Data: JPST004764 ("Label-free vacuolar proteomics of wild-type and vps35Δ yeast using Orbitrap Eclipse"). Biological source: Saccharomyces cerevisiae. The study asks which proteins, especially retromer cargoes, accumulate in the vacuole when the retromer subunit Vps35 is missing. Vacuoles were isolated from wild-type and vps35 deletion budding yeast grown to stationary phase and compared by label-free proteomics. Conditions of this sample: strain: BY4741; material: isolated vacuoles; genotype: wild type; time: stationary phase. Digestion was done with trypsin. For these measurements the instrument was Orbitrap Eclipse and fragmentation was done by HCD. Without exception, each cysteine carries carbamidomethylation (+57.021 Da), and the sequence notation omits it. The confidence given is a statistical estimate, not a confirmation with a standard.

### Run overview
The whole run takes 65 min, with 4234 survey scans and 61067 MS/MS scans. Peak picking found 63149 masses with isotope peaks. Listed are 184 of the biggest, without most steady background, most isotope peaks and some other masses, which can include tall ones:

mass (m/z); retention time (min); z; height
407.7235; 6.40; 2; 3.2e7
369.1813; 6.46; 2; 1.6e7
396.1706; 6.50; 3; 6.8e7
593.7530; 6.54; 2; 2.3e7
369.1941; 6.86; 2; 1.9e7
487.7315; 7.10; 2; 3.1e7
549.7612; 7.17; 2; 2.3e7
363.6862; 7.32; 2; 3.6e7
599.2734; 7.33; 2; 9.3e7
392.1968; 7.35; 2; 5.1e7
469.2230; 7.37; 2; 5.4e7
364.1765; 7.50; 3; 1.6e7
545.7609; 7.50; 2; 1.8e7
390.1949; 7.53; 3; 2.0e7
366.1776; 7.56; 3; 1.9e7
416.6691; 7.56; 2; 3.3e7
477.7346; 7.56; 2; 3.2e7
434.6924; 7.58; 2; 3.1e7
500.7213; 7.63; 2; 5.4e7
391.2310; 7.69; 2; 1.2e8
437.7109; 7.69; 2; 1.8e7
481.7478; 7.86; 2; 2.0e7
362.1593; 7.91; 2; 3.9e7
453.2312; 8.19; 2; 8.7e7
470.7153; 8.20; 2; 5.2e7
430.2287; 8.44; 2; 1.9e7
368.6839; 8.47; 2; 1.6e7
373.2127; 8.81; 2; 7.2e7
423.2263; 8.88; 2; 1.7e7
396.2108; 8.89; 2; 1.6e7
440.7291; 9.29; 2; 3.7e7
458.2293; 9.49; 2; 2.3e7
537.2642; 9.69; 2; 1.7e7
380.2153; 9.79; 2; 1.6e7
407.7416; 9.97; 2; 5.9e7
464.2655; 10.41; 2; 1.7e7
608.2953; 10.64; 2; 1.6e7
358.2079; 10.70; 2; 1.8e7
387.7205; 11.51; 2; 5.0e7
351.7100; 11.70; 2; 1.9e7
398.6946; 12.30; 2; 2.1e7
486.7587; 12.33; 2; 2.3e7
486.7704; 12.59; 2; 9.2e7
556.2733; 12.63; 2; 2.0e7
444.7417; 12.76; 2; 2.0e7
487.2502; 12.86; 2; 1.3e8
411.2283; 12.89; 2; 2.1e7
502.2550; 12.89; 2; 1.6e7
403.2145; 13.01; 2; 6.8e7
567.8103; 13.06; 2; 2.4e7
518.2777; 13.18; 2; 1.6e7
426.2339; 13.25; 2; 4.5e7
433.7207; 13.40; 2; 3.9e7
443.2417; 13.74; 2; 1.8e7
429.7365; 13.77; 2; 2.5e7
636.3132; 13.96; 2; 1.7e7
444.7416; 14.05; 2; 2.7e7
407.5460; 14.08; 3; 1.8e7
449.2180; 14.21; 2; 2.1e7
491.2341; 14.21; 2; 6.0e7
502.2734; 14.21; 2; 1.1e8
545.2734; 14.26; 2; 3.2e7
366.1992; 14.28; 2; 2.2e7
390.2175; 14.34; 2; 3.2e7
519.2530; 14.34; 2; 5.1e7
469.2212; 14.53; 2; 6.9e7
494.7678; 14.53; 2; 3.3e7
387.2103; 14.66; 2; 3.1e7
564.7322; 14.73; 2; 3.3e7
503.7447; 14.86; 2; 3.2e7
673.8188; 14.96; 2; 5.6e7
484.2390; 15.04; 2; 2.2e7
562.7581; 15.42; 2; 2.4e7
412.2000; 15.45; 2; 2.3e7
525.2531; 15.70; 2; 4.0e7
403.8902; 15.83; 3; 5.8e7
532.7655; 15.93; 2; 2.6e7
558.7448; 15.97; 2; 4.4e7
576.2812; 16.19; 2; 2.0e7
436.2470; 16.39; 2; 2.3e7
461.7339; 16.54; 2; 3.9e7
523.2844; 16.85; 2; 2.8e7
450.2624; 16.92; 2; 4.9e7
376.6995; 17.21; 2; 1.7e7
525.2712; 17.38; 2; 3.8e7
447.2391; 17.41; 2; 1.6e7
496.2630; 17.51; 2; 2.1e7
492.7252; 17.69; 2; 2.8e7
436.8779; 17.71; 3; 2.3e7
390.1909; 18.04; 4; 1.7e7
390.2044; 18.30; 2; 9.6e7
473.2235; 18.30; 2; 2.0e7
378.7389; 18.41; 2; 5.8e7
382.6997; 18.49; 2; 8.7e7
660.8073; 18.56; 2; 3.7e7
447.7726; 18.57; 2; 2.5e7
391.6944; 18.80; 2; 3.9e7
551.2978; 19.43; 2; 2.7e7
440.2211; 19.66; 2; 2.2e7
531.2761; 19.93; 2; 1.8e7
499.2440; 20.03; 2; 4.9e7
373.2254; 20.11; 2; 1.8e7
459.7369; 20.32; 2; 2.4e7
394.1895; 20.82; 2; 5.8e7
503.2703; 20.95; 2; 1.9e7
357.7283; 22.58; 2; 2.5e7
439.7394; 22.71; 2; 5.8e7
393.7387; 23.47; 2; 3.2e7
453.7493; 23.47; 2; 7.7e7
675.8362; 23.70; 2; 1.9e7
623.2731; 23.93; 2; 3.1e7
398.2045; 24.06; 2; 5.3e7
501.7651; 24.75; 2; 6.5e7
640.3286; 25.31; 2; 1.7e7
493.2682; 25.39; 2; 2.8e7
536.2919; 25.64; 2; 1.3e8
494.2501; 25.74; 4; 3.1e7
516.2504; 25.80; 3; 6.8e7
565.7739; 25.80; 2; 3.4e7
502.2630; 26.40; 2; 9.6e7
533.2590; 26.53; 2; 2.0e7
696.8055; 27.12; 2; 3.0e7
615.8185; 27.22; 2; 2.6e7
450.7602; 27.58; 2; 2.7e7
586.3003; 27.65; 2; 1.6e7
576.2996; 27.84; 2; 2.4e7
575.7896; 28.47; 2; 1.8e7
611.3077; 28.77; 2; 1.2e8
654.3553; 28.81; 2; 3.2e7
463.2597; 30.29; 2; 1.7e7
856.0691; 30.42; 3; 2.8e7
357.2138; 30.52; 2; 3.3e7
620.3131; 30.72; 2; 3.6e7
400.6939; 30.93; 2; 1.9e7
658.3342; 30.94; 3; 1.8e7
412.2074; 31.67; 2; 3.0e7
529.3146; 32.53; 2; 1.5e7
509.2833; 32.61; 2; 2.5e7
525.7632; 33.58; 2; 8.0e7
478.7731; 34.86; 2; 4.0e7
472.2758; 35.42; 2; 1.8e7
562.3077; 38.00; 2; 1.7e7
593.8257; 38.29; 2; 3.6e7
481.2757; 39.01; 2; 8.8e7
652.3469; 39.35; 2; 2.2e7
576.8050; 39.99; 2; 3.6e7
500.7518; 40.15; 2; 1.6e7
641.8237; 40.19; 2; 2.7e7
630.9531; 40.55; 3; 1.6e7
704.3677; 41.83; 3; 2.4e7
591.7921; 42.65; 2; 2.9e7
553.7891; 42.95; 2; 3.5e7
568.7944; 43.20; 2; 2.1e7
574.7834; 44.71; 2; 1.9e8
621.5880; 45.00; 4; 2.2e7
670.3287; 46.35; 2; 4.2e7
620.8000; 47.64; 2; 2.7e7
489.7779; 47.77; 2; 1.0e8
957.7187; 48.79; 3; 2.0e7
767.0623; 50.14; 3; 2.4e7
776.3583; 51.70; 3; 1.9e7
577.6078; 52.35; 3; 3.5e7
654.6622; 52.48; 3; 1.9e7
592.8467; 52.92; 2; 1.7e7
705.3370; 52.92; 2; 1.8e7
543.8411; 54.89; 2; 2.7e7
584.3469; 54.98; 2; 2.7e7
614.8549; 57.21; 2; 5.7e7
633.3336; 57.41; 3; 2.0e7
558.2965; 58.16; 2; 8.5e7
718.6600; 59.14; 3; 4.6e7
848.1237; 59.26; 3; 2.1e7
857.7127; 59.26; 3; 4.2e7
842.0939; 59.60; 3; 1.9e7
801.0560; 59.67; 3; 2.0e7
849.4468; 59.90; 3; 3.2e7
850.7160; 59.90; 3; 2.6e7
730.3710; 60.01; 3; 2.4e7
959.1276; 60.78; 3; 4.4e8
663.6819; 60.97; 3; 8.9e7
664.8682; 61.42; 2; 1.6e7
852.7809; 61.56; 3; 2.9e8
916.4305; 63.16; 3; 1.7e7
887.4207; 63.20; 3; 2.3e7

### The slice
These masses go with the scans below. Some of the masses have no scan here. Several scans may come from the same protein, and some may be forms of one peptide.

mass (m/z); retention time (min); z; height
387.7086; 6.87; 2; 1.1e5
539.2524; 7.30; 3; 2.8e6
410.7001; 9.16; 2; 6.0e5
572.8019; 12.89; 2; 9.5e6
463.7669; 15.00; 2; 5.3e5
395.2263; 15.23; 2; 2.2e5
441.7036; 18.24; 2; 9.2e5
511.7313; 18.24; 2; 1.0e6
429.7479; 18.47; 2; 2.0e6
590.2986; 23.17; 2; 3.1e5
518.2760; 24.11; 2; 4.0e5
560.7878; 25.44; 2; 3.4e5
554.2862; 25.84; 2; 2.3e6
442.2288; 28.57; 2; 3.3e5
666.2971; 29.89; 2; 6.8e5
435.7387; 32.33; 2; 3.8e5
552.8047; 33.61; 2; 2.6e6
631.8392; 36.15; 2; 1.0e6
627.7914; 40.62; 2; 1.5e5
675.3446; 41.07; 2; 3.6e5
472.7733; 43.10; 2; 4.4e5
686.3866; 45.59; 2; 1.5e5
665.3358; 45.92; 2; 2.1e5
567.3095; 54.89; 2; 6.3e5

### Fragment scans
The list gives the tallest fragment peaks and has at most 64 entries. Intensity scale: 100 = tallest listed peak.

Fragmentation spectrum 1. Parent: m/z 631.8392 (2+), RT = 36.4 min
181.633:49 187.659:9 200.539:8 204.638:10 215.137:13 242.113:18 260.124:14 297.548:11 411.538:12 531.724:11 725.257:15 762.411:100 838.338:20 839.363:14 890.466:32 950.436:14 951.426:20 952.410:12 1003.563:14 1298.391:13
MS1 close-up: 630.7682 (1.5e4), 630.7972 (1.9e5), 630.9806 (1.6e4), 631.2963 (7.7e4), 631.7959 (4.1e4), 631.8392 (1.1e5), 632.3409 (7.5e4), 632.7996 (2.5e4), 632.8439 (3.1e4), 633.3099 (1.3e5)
Peak labels:
- y6, 762.411
- y7, 890.466
- y8, 1003.563
- b3, 260.124
- b3-H2O, 242.113
- TL internal, 215.137
Plausible peptides:
1. SATLQPEFITR, 90%
From: Vacuolar zinc transporter COT1 (COT1, P32798)

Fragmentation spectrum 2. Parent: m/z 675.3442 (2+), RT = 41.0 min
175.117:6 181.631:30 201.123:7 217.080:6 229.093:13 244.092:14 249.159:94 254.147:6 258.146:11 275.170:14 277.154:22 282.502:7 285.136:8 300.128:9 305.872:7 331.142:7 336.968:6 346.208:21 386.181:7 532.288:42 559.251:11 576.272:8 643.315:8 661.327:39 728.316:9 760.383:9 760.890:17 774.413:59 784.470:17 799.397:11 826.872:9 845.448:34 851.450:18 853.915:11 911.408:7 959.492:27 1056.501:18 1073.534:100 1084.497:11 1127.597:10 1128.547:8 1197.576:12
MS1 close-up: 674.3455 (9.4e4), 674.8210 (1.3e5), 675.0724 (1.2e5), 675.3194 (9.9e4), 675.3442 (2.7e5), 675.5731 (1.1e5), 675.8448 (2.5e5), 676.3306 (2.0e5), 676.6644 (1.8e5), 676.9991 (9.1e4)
Peak labels:
- y2, 275.170
- y3, 346.208
- y4, 532.288
- y5, 661.327
- y6, 774.413
- y7, 845.448
- y8, 959.492
- y9, 1073.534
- b2, 277.154
- b5, 576.272
- y2-NH3, 258.146
- y5-H2O, 643.315
- y9-NH3, 1056.501
- b5-NH3, 559.251
- a2, 249.159
- NN internal, 229.093
- NNA internal, 300.128
- WAQ internal, 386.181
Plausible peptides:
1. YLNNALEWAQK, 99%
From: Glucan 1,3-beta-glucosidase 2 (EXG2, P52911)

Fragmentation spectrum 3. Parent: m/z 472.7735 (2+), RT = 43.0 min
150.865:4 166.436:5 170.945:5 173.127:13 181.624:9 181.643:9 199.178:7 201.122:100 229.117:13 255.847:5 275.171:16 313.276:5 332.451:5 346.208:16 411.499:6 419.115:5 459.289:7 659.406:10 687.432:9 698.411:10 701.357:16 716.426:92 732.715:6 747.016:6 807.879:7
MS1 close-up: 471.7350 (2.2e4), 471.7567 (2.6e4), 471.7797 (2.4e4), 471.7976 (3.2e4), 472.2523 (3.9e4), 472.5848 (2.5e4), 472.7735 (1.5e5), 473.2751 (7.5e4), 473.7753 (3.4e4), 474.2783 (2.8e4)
Peak labels:
- y3, 275.171
- y4, 346.208
- y5, 459.289
- y7, 659.406
- y8, 716.426
- b2, 229.117
- y8-H2O, 698.411
- a2, 201.122
Plausible peptides:
1. DLGSLIAGAK, 99%
From: Heat shock protein 78, mitochondrial (HSP78, P33416)

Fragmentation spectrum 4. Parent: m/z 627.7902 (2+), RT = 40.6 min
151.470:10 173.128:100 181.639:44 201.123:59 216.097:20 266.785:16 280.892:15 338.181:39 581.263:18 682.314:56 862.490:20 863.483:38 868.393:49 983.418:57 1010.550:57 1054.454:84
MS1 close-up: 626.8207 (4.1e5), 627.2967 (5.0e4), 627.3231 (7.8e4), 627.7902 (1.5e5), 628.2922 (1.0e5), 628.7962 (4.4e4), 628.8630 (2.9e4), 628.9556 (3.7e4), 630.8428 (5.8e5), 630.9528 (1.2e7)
Peak labels:
- y2, 338.181
- y4, 581.263
- y5, 682.314
- y6, 868.393
- y7, 983.418
- y8, 1054.454
- b2, 201.123
- a2, 173.128
Plausible peptides:
1. SLADWTQDYR, 99%
From: Glucan 1,3-beta-glucosidase 2 (EXG2, P52911)

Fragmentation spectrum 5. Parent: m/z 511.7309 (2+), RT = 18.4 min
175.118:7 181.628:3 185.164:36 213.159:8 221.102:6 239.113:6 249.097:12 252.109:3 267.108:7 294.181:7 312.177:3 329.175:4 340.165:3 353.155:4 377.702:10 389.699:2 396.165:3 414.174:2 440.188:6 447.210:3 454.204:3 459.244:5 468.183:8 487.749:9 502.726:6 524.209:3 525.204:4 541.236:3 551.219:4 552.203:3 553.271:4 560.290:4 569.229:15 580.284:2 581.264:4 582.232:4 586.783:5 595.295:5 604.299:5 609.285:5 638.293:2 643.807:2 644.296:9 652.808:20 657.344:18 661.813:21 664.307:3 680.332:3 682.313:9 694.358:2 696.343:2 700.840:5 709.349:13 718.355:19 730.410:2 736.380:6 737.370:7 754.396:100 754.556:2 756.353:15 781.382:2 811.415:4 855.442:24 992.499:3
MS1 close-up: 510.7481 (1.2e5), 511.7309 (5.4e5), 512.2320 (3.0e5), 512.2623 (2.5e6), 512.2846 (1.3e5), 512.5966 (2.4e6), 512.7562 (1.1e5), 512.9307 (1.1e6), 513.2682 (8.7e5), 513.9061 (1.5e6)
Peak labels:
- y2, 294.181
- y5, 609.285
- y6, 756.353
- y7++, 447.210
- b2, 267.108
- b3, 414.174
- b2-H2O, 249.097
- b3-H2O, 396.165
- b5-H2O, 582.232
- a2, 239.113
- parent-H2O++, 502.726
Plausible peptides:
1. EHFADEFK, 65%
From: Heat shock protein homolog SSE1 (SSE1, P32589), if the peptide is right

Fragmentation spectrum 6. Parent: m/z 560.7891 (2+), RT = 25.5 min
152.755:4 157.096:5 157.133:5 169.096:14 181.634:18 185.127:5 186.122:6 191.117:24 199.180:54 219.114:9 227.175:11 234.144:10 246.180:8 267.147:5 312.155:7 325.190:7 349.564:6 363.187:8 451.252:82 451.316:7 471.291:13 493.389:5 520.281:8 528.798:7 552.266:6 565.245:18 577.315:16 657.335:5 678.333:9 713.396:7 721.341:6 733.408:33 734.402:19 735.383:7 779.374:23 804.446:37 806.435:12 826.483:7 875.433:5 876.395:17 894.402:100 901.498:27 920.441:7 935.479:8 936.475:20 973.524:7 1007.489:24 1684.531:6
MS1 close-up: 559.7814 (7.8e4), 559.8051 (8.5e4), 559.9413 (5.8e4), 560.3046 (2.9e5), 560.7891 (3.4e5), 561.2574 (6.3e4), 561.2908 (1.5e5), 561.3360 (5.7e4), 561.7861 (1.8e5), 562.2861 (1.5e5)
Peak labels:
- y2, 234.144
- y3, 363.187
- y5, 565.245
- y6, 678.333
- y7, 779.374
- y8, 894.402
- y9, 1007.489
- b2, 227.175
- y8-H2O, 876.395
- a2, 199.180
Plausible peptides:
1. LLDTLSDESK, 99%
From: eIF-2-alpha kinase activator GCN1 (GCN1, P33892)

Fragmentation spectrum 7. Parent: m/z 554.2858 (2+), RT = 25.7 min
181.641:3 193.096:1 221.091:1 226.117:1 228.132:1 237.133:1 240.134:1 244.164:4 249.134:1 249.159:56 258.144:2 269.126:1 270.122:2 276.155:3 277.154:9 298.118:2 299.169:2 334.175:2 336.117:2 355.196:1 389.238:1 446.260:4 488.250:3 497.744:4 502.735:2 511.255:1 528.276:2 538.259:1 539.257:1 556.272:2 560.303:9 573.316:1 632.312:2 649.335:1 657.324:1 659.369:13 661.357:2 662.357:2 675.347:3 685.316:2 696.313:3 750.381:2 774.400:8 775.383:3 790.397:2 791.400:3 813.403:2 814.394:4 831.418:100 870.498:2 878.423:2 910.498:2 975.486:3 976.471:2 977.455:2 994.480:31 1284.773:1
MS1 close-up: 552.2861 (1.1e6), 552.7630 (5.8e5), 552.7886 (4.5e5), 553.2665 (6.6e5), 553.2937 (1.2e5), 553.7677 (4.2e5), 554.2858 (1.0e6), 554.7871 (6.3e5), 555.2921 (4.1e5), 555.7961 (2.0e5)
Peak labels:
- y2, 276.155
- y3, 389.238
- y4, 446.260
- y5, 560.303
- y6, 659.369
- y7, 774.400
- y8, 831.418
- y9, 994.480
- y9++, 497.744
- b2, 277.154
- b3, 334.175
- y2-H2O, 258.144
- y8-H2O, 813.403
- y9-H2O, 976.471
- y9-NH3, 977.455
- a2, 249.159
- YG-CO internal, 193.096
- YG internal, 221.091
- YGD internal, 336.117
Plausible peptides:
1. LYGDVNGLEK, 99%
From: Protein disulfide isomerase MPD2 (MPD2, Q99316)

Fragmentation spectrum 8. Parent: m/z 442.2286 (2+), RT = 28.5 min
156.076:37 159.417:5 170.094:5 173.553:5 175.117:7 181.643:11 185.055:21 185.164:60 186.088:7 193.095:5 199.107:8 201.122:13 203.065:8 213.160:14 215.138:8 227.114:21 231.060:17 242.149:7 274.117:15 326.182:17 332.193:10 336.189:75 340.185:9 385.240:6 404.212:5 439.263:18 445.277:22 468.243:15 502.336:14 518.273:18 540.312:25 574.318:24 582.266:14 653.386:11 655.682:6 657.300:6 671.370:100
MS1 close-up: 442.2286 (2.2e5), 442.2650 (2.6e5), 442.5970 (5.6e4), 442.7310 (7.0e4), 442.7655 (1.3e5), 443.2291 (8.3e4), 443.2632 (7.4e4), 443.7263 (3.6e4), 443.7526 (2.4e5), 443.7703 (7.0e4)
Peak labels:
- y1, 156.076
- y2, 227.114
- y3, 326.182
- y4, 439.263
- y5, 540.312
- y6, 653.386
- b2, 231.060
- a2, 203.065
- TIVA internal, 385.240
Plausible peptides:
1. DDLTIVAH, 99%
From: Heat shock protein homolog SSE1 (SSE1, P32589)

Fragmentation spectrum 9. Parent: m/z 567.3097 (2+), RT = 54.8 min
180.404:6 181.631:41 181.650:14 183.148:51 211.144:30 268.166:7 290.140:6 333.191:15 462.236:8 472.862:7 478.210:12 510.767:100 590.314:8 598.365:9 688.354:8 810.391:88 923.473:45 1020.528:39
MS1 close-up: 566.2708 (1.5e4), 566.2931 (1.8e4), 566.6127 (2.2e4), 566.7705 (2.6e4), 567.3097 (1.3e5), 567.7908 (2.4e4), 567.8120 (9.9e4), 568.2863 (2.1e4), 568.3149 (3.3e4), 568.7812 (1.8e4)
Peak labels:
- y2, 333.191
- y4, 590.314
- y6, 810.391
- y7, 923.473
- y7++, 462.236
- y8, 1020.528
- y8++, 510.767
- b2, 211.144
- a2, 183.148
- PIG internal, 268.166
- GYWA internal, 478.210
Plausible peptides:
1. IPIGYWAWK, 99%
From: Glucan 1,3-beta-glucosidase 2 (EXG2, P52911)

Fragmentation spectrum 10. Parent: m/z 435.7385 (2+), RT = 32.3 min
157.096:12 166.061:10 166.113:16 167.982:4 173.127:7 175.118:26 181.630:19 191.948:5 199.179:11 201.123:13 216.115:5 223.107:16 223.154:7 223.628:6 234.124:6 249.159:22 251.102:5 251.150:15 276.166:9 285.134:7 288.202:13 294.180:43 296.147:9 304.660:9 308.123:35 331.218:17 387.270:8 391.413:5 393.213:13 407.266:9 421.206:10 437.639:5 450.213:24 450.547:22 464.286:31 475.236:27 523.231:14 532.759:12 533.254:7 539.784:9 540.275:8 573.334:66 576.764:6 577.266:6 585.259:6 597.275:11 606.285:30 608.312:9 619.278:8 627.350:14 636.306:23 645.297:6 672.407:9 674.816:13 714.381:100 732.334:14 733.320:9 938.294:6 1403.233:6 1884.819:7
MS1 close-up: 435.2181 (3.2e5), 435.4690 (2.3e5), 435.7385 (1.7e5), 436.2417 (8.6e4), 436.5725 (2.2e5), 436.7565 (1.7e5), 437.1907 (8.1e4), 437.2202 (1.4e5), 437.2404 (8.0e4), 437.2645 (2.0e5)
Peak labels:
- y2, 294.180
- y3, 407.266
- y4, 464.286
- y5, 627.350
- y6, 714.381
- b2, 157.096
- SYG internal, 308.123
- SYGI internal, 421.206
Plausible peptides:
1. GVSYGIFK, 99%
From: Heat shock protein homolog SSE1 (SSE1, P32589)

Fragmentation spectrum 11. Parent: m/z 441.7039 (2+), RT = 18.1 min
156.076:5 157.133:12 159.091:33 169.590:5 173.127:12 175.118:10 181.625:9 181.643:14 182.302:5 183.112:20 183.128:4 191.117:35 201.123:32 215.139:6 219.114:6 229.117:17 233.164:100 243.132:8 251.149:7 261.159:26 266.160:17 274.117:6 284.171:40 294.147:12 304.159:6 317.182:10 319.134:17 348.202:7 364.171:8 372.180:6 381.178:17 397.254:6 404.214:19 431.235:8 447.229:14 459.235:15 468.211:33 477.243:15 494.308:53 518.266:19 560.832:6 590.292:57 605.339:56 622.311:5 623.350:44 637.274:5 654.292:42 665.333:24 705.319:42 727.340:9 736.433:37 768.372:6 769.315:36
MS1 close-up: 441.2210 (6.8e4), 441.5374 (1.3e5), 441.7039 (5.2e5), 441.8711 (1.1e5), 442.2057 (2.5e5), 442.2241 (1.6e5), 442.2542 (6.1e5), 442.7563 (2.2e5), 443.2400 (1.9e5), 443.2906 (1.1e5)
Peak labels:
- y2, 294.147
- y3, 381.178
- y4, 468.211
- y5, 654.292
- y6, 769.315
- b2, 229.117
- y3-CH4SO, 317.182
- y4-CH4SO, 404.214
- y5-CH4SO, 590.292
- y5-NH3++, 319.134
- y6-CH4SO, 705.319
- a2, 201.123
- W immonium, 159.091
Plausible peptides:
1. LDWSSM[+15.9949]K, 99%
From: Protein disulfide isomerase MPD2 (MPD2, Q99316)
Probable co-eluting peptide: FLEPIHK [z=2] - b2 261.159, y2 284.171, y3 397.254, y4 494.308, y5 623.350, y6 736.433

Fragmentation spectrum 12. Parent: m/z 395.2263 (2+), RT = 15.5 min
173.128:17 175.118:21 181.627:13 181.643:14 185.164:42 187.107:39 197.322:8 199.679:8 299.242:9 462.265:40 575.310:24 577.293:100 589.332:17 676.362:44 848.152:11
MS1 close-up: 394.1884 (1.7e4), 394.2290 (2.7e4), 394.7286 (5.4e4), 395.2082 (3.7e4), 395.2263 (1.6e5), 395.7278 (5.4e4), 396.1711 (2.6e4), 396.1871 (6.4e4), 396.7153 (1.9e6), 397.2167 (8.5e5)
Peak labels:
- y1, 175.118
- y4, 462.265
- y5, 577.293
- y6, 676.362
- a2, 185.164
Plausible peptides:
1. LVDSLSR, 98%
From: Protein NBA1 (NBA1, Q08229)

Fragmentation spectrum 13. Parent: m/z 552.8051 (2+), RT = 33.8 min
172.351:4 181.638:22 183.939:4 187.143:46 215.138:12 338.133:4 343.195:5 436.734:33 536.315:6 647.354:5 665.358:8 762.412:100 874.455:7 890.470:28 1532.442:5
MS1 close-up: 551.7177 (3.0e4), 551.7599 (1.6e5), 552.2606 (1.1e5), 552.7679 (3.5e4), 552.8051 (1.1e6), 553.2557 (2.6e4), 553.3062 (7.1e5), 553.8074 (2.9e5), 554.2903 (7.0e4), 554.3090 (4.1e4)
Peak labels:
- y4, 536.315
- y5, 665.358
- y6, 762.412
- y7, 890.470
- b2, 215.138
- b3, 343.195
- y5-H2O, 647.354
- y7-H2O++, 436.734
- a2, 187.143
Plausible peptides:
1. TLQPEFITR, 99%
From: Vacuolar zinc transporter COT1 (COT1, P32798)

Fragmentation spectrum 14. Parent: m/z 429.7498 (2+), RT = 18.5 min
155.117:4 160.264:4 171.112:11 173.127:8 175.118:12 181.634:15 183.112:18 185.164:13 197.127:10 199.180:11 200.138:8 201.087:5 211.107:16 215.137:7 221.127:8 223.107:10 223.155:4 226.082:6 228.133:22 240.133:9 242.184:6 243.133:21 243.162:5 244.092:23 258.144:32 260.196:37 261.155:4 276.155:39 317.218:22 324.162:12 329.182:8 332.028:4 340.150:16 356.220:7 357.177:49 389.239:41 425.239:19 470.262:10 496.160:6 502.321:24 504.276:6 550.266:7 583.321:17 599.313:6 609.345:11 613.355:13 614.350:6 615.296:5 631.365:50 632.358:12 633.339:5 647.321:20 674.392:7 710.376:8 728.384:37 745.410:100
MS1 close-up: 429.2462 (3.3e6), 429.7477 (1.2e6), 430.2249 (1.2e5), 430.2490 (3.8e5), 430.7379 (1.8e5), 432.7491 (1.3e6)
Peak labels:
- y2, 276.155
- y3, 389.239
- y4, 502.321
- y5, 631.365
- y6, 745.410
- b2, 228.133
- b3, 357.177
- b4, 470.262
- y2-H2O, 258.144
- y5-H2O, 613.355
- y6-NH3, 728.384
- b2-NH3, 211.107
- b3-NH3, 340.150
- a2, 200.138
- a3, 329.182
- EL-CO internal, 215.137
- NE-H2O internal, 226.082
- EL internal, 243.133
- NE internal, 244.092
- ELI internal, 356.220
Plausible peptides:
1. LNELIEK, 90%
From: Heat shock protein homolog SSE1 (SSE1, P32589) (or a close relative)

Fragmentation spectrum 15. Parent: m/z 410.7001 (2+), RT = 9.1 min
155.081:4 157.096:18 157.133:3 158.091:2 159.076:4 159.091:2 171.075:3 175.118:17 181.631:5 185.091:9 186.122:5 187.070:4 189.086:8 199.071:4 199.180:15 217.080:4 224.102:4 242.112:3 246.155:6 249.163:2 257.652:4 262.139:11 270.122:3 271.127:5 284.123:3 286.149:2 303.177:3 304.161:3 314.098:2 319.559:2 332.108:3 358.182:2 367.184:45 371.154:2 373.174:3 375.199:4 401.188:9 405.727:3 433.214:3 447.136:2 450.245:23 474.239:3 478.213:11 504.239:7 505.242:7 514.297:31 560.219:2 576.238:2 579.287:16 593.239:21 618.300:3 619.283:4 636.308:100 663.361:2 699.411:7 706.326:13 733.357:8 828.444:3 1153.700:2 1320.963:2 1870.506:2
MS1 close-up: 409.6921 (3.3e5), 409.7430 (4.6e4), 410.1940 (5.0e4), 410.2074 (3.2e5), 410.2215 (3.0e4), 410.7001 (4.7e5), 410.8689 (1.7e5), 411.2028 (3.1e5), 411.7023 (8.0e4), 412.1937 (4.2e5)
Peak labels:
- y1, 175.118
- y2, 303.177
- y3, 450.245
- y4, 579.287
- y5, 636.308
- y6, 733.357
- y6++, 367.184
- b2, 185.091
- b3, 242.112
- b4, 371.154
- y1-NH3, 158.091
- y2-NH3, 286.149
- y3-NH3, 433.214
- y5-H2O, 618.300
- y5-NH3, 619.283
- y6-H2O++, 358.182
- b3-H2O, 224.102
- a2, 157.096
- PG internal, 155.081
- GE-CO internal, 159.076
- GE internal, 187.070
- PGE internal, 284.123
Plausible peptides:
1. SPGEFQR, 99%
From: Prohibitin-2 (PHB2, P50085)

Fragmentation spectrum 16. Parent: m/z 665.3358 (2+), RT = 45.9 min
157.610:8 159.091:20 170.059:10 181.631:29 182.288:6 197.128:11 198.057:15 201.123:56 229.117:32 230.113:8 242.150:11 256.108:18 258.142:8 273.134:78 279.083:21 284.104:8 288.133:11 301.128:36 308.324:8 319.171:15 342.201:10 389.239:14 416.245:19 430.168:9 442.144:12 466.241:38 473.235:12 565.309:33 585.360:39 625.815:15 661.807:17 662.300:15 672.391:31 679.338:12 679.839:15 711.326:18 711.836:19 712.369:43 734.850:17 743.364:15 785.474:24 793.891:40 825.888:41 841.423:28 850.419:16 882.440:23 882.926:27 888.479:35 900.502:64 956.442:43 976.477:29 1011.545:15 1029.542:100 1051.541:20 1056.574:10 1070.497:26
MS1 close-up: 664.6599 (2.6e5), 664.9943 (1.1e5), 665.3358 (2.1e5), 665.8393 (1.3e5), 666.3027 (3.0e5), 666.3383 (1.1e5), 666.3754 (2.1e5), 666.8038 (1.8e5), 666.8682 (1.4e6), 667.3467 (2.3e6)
Peak labels:
- y3, 389.239
- y5, 585.360
- y6, 672.391
- y7, 785.474
- y8, 900.502
- y9, 1029.542
- b2, 301.128
- b3, 430.168
- y2-H2O, 258.142
- b2-NH3, 284.104
- a2, 273.134
- VLE internal, 342.201
- W immonium, 159.091
Plausible peptides:
1. NWEDISPVLEK, 99%
From: eIF-2-alpha kinase activator GCN1 (GCN1, P33892)

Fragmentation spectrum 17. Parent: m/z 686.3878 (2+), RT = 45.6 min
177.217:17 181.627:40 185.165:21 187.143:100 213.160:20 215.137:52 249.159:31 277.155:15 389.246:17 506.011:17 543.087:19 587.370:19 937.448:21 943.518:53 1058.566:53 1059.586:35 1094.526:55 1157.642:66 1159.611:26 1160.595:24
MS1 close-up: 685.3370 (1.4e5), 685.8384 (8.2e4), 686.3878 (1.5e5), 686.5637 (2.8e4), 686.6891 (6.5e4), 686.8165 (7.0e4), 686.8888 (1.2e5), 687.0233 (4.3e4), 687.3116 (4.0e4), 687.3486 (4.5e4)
Peak labels:
- y3, 389.246
- y5, 587.370
- y9, 1058.566
- y10, 1157.642
- b2, 215.137
- a2, 187.143
- LV-CO internal, 185.165
- LV internal, 213.160
Plausible peptides:
1. TLVDQEVVVELK, 90%
From: LSM complex subunit LSM2 (LSM2, P38203)

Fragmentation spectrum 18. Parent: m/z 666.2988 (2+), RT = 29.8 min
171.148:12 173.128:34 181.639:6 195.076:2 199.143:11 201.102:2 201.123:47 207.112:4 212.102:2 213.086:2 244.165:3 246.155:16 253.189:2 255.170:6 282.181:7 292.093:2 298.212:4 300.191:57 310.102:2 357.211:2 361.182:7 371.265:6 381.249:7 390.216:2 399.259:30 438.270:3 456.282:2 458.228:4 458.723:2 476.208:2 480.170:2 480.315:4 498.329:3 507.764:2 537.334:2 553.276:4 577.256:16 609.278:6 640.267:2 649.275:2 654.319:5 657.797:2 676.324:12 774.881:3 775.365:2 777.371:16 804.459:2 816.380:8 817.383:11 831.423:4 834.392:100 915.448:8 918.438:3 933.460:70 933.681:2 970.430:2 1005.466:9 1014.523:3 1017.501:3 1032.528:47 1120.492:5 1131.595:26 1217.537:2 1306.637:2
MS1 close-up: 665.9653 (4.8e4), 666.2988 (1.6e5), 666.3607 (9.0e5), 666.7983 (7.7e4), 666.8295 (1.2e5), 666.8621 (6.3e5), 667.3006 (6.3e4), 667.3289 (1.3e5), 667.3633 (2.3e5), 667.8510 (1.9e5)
Peak labels:
- y3, 390.216
- y4, 553.276
- y5, 654.319
- y6, 817.383
- y7, 918.438
- y8, 1005.466
- y9, 1120.492
- y10, 1217.537
- y10++, 609.278
- b2, 212.102
- b2-NH3, 195.076
- b3-NH3, 310.102
- parent-NH3++, 657.797
Plausible peptides:
1. NPDSTYTYGWK, 90%
From: Vacuolar zinc transporter COT1 (COT1, P32798)

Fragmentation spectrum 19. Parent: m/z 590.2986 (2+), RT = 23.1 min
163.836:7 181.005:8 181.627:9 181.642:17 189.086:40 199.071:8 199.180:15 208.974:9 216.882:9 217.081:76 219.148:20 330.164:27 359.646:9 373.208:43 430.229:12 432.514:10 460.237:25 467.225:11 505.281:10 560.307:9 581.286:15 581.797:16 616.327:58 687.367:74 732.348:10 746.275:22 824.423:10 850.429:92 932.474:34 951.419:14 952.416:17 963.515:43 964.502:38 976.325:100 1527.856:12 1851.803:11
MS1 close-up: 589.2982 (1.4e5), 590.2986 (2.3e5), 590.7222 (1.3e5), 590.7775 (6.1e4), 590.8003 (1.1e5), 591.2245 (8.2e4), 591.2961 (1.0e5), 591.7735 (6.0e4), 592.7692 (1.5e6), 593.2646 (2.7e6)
Peak labels:
- y3, 373.208
- y4, 460.237
- y6, 616.327
- y7, 687.367
- y8, 850.429
- y9, 963.515
- b2, 217.081
- b3, 330.164
- b2-H2O, 199.071
- a2, 189.086
- parent-H2O++, 581.286
Plausible peptides:
1. SELYAGVSPEK, 99%
From: eIF-2-alpha kinase activator GCN1 (GCN1, P33892)

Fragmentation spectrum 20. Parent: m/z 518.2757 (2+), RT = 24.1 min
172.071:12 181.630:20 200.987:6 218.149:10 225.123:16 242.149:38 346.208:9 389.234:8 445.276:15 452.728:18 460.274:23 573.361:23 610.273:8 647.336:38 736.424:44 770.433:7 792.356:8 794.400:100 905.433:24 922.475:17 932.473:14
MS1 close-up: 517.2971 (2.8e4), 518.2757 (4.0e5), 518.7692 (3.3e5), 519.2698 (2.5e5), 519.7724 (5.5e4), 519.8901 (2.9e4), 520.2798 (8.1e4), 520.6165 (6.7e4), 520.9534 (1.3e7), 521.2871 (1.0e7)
Peak labels:
- y2, 218.149
- y3, 346.208
- y4, 445.276
- y6, 647.336
- y7, 794.400
- b2, 242.149
- y8-NH3, 905.433
- y8-H2O++, 452.728
- b2-NH3, 225.123
Plausible peptides:
1. LQFSDVQAK, 99%
From: Protein GVP36 (GVP36, P40531)

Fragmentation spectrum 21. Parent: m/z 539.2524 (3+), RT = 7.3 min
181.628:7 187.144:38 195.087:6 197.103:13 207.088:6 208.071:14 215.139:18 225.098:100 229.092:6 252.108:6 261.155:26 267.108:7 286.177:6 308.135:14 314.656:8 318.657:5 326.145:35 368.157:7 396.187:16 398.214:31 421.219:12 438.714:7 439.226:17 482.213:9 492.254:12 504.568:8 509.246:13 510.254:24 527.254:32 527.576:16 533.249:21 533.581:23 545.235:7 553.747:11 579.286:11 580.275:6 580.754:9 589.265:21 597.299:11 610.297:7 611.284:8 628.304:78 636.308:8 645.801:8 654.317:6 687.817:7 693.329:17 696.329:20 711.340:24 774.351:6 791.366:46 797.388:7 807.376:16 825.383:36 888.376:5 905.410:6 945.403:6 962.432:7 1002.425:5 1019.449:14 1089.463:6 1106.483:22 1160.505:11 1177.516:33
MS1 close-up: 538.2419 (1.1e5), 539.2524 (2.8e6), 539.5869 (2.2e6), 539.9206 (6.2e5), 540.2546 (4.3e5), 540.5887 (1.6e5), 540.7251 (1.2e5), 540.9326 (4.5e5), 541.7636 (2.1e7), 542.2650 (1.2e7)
Peak labels:
- y2, 261.155
- y3, 398.214
- y4, 527.254
- y5, 628.304
- y5++, 314.656
- y6, 791.366
- y6++, 396.187
- y7, 905.410
- y8, 962.432
- y9, 1019.449
- y10, 1106.483
- y10++, 553.747
- y11, 1177.516
- y11++, 589.265
- y12++, 645.801
- y13++, 696.329
- b2, 225.098
- b3, 326.145
- b4, 439.226
- b6, 597.299
- b7, 654.317
- b8, 711.340
- b9, 825.383
- y4-H2O, 509.246
- y5-H2O, 610.297
- y7-NH3, 888.376
- y8-NH3, 945.403
- y9-NH3, 1002.425
- y10-NH3, 1089.463
- y10-NH3++, 545.235
- y11-NH3++, 580.754
- y13-NH3++, 687.817
- b2-H2O, 207.088
- b3-H2O, 308.135
- b4-H2O, 421.219
- b5-H2O, 492.254
- b6-H2O, 579.286
- b7-H2O, 636.308
- b7-H2O++, 318.657
- b8-H2O, 693.329
- b9-H2O, 807.376
- a2, 197.103
- a9, 797.388
- parent-H2O+++, 533.249
- parent-NH3+++, 533.581
- TI-CO internal, 187.144
- TI internal, 215.139
- GGN internal, 229.092
- HN internal, 252.108
- EH internal, 267.108
- TIA internal, 286.177
- TEH internal, 368.157
Plausible peptides:
1. SHTIASGGNYTEHNK, 99%
From: Vacuolar zinc transporter COT1 (COT1, P32798)

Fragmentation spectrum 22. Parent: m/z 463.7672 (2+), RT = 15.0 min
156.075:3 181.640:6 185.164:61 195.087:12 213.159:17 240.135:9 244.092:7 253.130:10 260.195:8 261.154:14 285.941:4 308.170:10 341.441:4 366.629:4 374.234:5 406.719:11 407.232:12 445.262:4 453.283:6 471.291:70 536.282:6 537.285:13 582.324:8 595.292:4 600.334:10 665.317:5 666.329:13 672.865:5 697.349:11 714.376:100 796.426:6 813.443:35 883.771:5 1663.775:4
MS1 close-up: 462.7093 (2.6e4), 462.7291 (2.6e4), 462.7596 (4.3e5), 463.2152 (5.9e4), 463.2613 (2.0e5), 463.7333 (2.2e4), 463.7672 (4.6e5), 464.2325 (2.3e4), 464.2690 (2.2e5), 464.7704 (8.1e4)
Peak labels:
- y3, 261.154
- y4, 374.234
- y5, 471.291
- y6, 600.334
- y7, 714.376
- y8, 813.443
- b2, 213.159
- y6-H2O, 582.324
- y7-NH3, 697.349
- a2, 185.164
- NE internal, 244.092
Plausible peptides:
1. IVNEPLGGK, 99%
From: Glucan 1,3-beta-glucosidase 2 (EXG2, P52911)

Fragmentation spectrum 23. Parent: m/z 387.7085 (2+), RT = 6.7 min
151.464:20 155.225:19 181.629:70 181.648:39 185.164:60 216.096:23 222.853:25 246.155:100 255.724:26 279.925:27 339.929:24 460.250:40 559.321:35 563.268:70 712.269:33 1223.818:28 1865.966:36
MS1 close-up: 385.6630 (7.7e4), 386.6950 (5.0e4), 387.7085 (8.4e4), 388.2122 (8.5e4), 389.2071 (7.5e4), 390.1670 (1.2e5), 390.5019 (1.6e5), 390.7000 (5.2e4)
Peak labels:
- y2, 246.155
- y4, 460.250
- y5, 559.321
- b2, 216.096
Plausible peptides:
1. NTVVDAR, 98%
From: Prohibitin-2 (PHB2, P50085)

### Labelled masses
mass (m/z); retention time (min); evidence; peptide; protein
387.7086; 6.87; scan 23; NTVVDAR; PHB2
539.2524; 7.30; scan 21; SHTIASGGNYTEHNK; COT1
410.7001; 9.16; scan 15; SPGEFQR; PHB2
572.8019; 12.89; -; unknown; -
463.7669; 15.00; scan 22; IVNEPLGGK; EXG2
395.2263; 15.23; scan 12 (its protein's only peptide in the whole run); LVDSLSR; NBA1 (rests on one peptide)
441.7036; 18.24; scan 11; LDWSSM[+15.9949]K; MPD2
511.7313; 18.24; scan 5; EHFADEFK (uncertain); SSE1, if the peptide is right
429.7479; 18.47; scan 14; LNELIEK; SSE1 (or a close relative)
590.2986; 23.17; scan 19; SELYAGVSPEK; GCN1
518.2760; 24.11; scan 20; LQFSDVQAK; GVP36
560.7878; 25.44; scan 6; LLDTLSDESK; GCN1
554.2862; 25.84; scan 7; LYGDVNGLEK; MPD2
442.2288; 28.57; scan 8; DDLTIVAH; SSE1
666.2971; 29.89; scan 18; NPDSTYTYGWK; COT1
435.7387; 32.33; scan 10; GVSYGIFK; SSE1
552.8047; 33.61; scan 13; TLQPEFITR; COT1
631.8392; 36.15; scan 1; SATLQPEFITR; COT1
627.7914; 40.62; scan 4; SLADWTQDYR; EXG2
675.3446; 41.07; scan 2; YLNNALEWAQK; EXG2
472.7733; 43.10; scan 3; DLGSLIAGAK; HSP78
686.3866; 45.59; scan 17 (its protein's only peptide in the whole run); TLVDQEVVVELK; LSM2 (rests on one peptide)
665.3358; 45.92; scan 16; NWEDISPVLEK; GCN1
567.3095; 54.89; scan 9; IPIGYWAWK; EXG2

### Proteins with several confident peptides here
- Scans 1, 13, 18 and 21: 4 peptides of Vacuolar zinc transporter COT1 (COT1, P32798). These scans cover residues 64-74, 220-234 and 375-385 of its 439 residues.
- Scans 2, 4, 9 and 22: 4 peptides of Glucan 1,3-beta-glucosidase 2 (EXG2, P52911). These scans cover residues 138-146, 173-183, 251-259 and 420-429 of its 562 residues.
- Scans 6, 16 and 19: 3 peptides of eIF-2-alpha kinase activator GCN1 (GCN1, P33892). These scans cover residues 6-16, 312-322 and 1650-1659 of its 2672 residues.
- Scans 7 and 11: 2 peptides of Protein disulfide isomerase MPD2 (MPD2, Q99316). These scans cover residues 123-129 and 218-227 of its 277 residues.
- Scans 8, 10 and 14: 3 peptides of Heat shock protein homolog SSE1 (SSE1, P32589). These scans cover residues 179-186, 531-538 and 547-553 of its 693 residues. 1 of the peptides could also come from a close relative. Scan 5 may belong here too.
- Scans 15 and 23: 2 peptides of Prohibitin-2 (PHB2, P50085). These scans cover residues 4-10 and 298-304 of its 310 residues.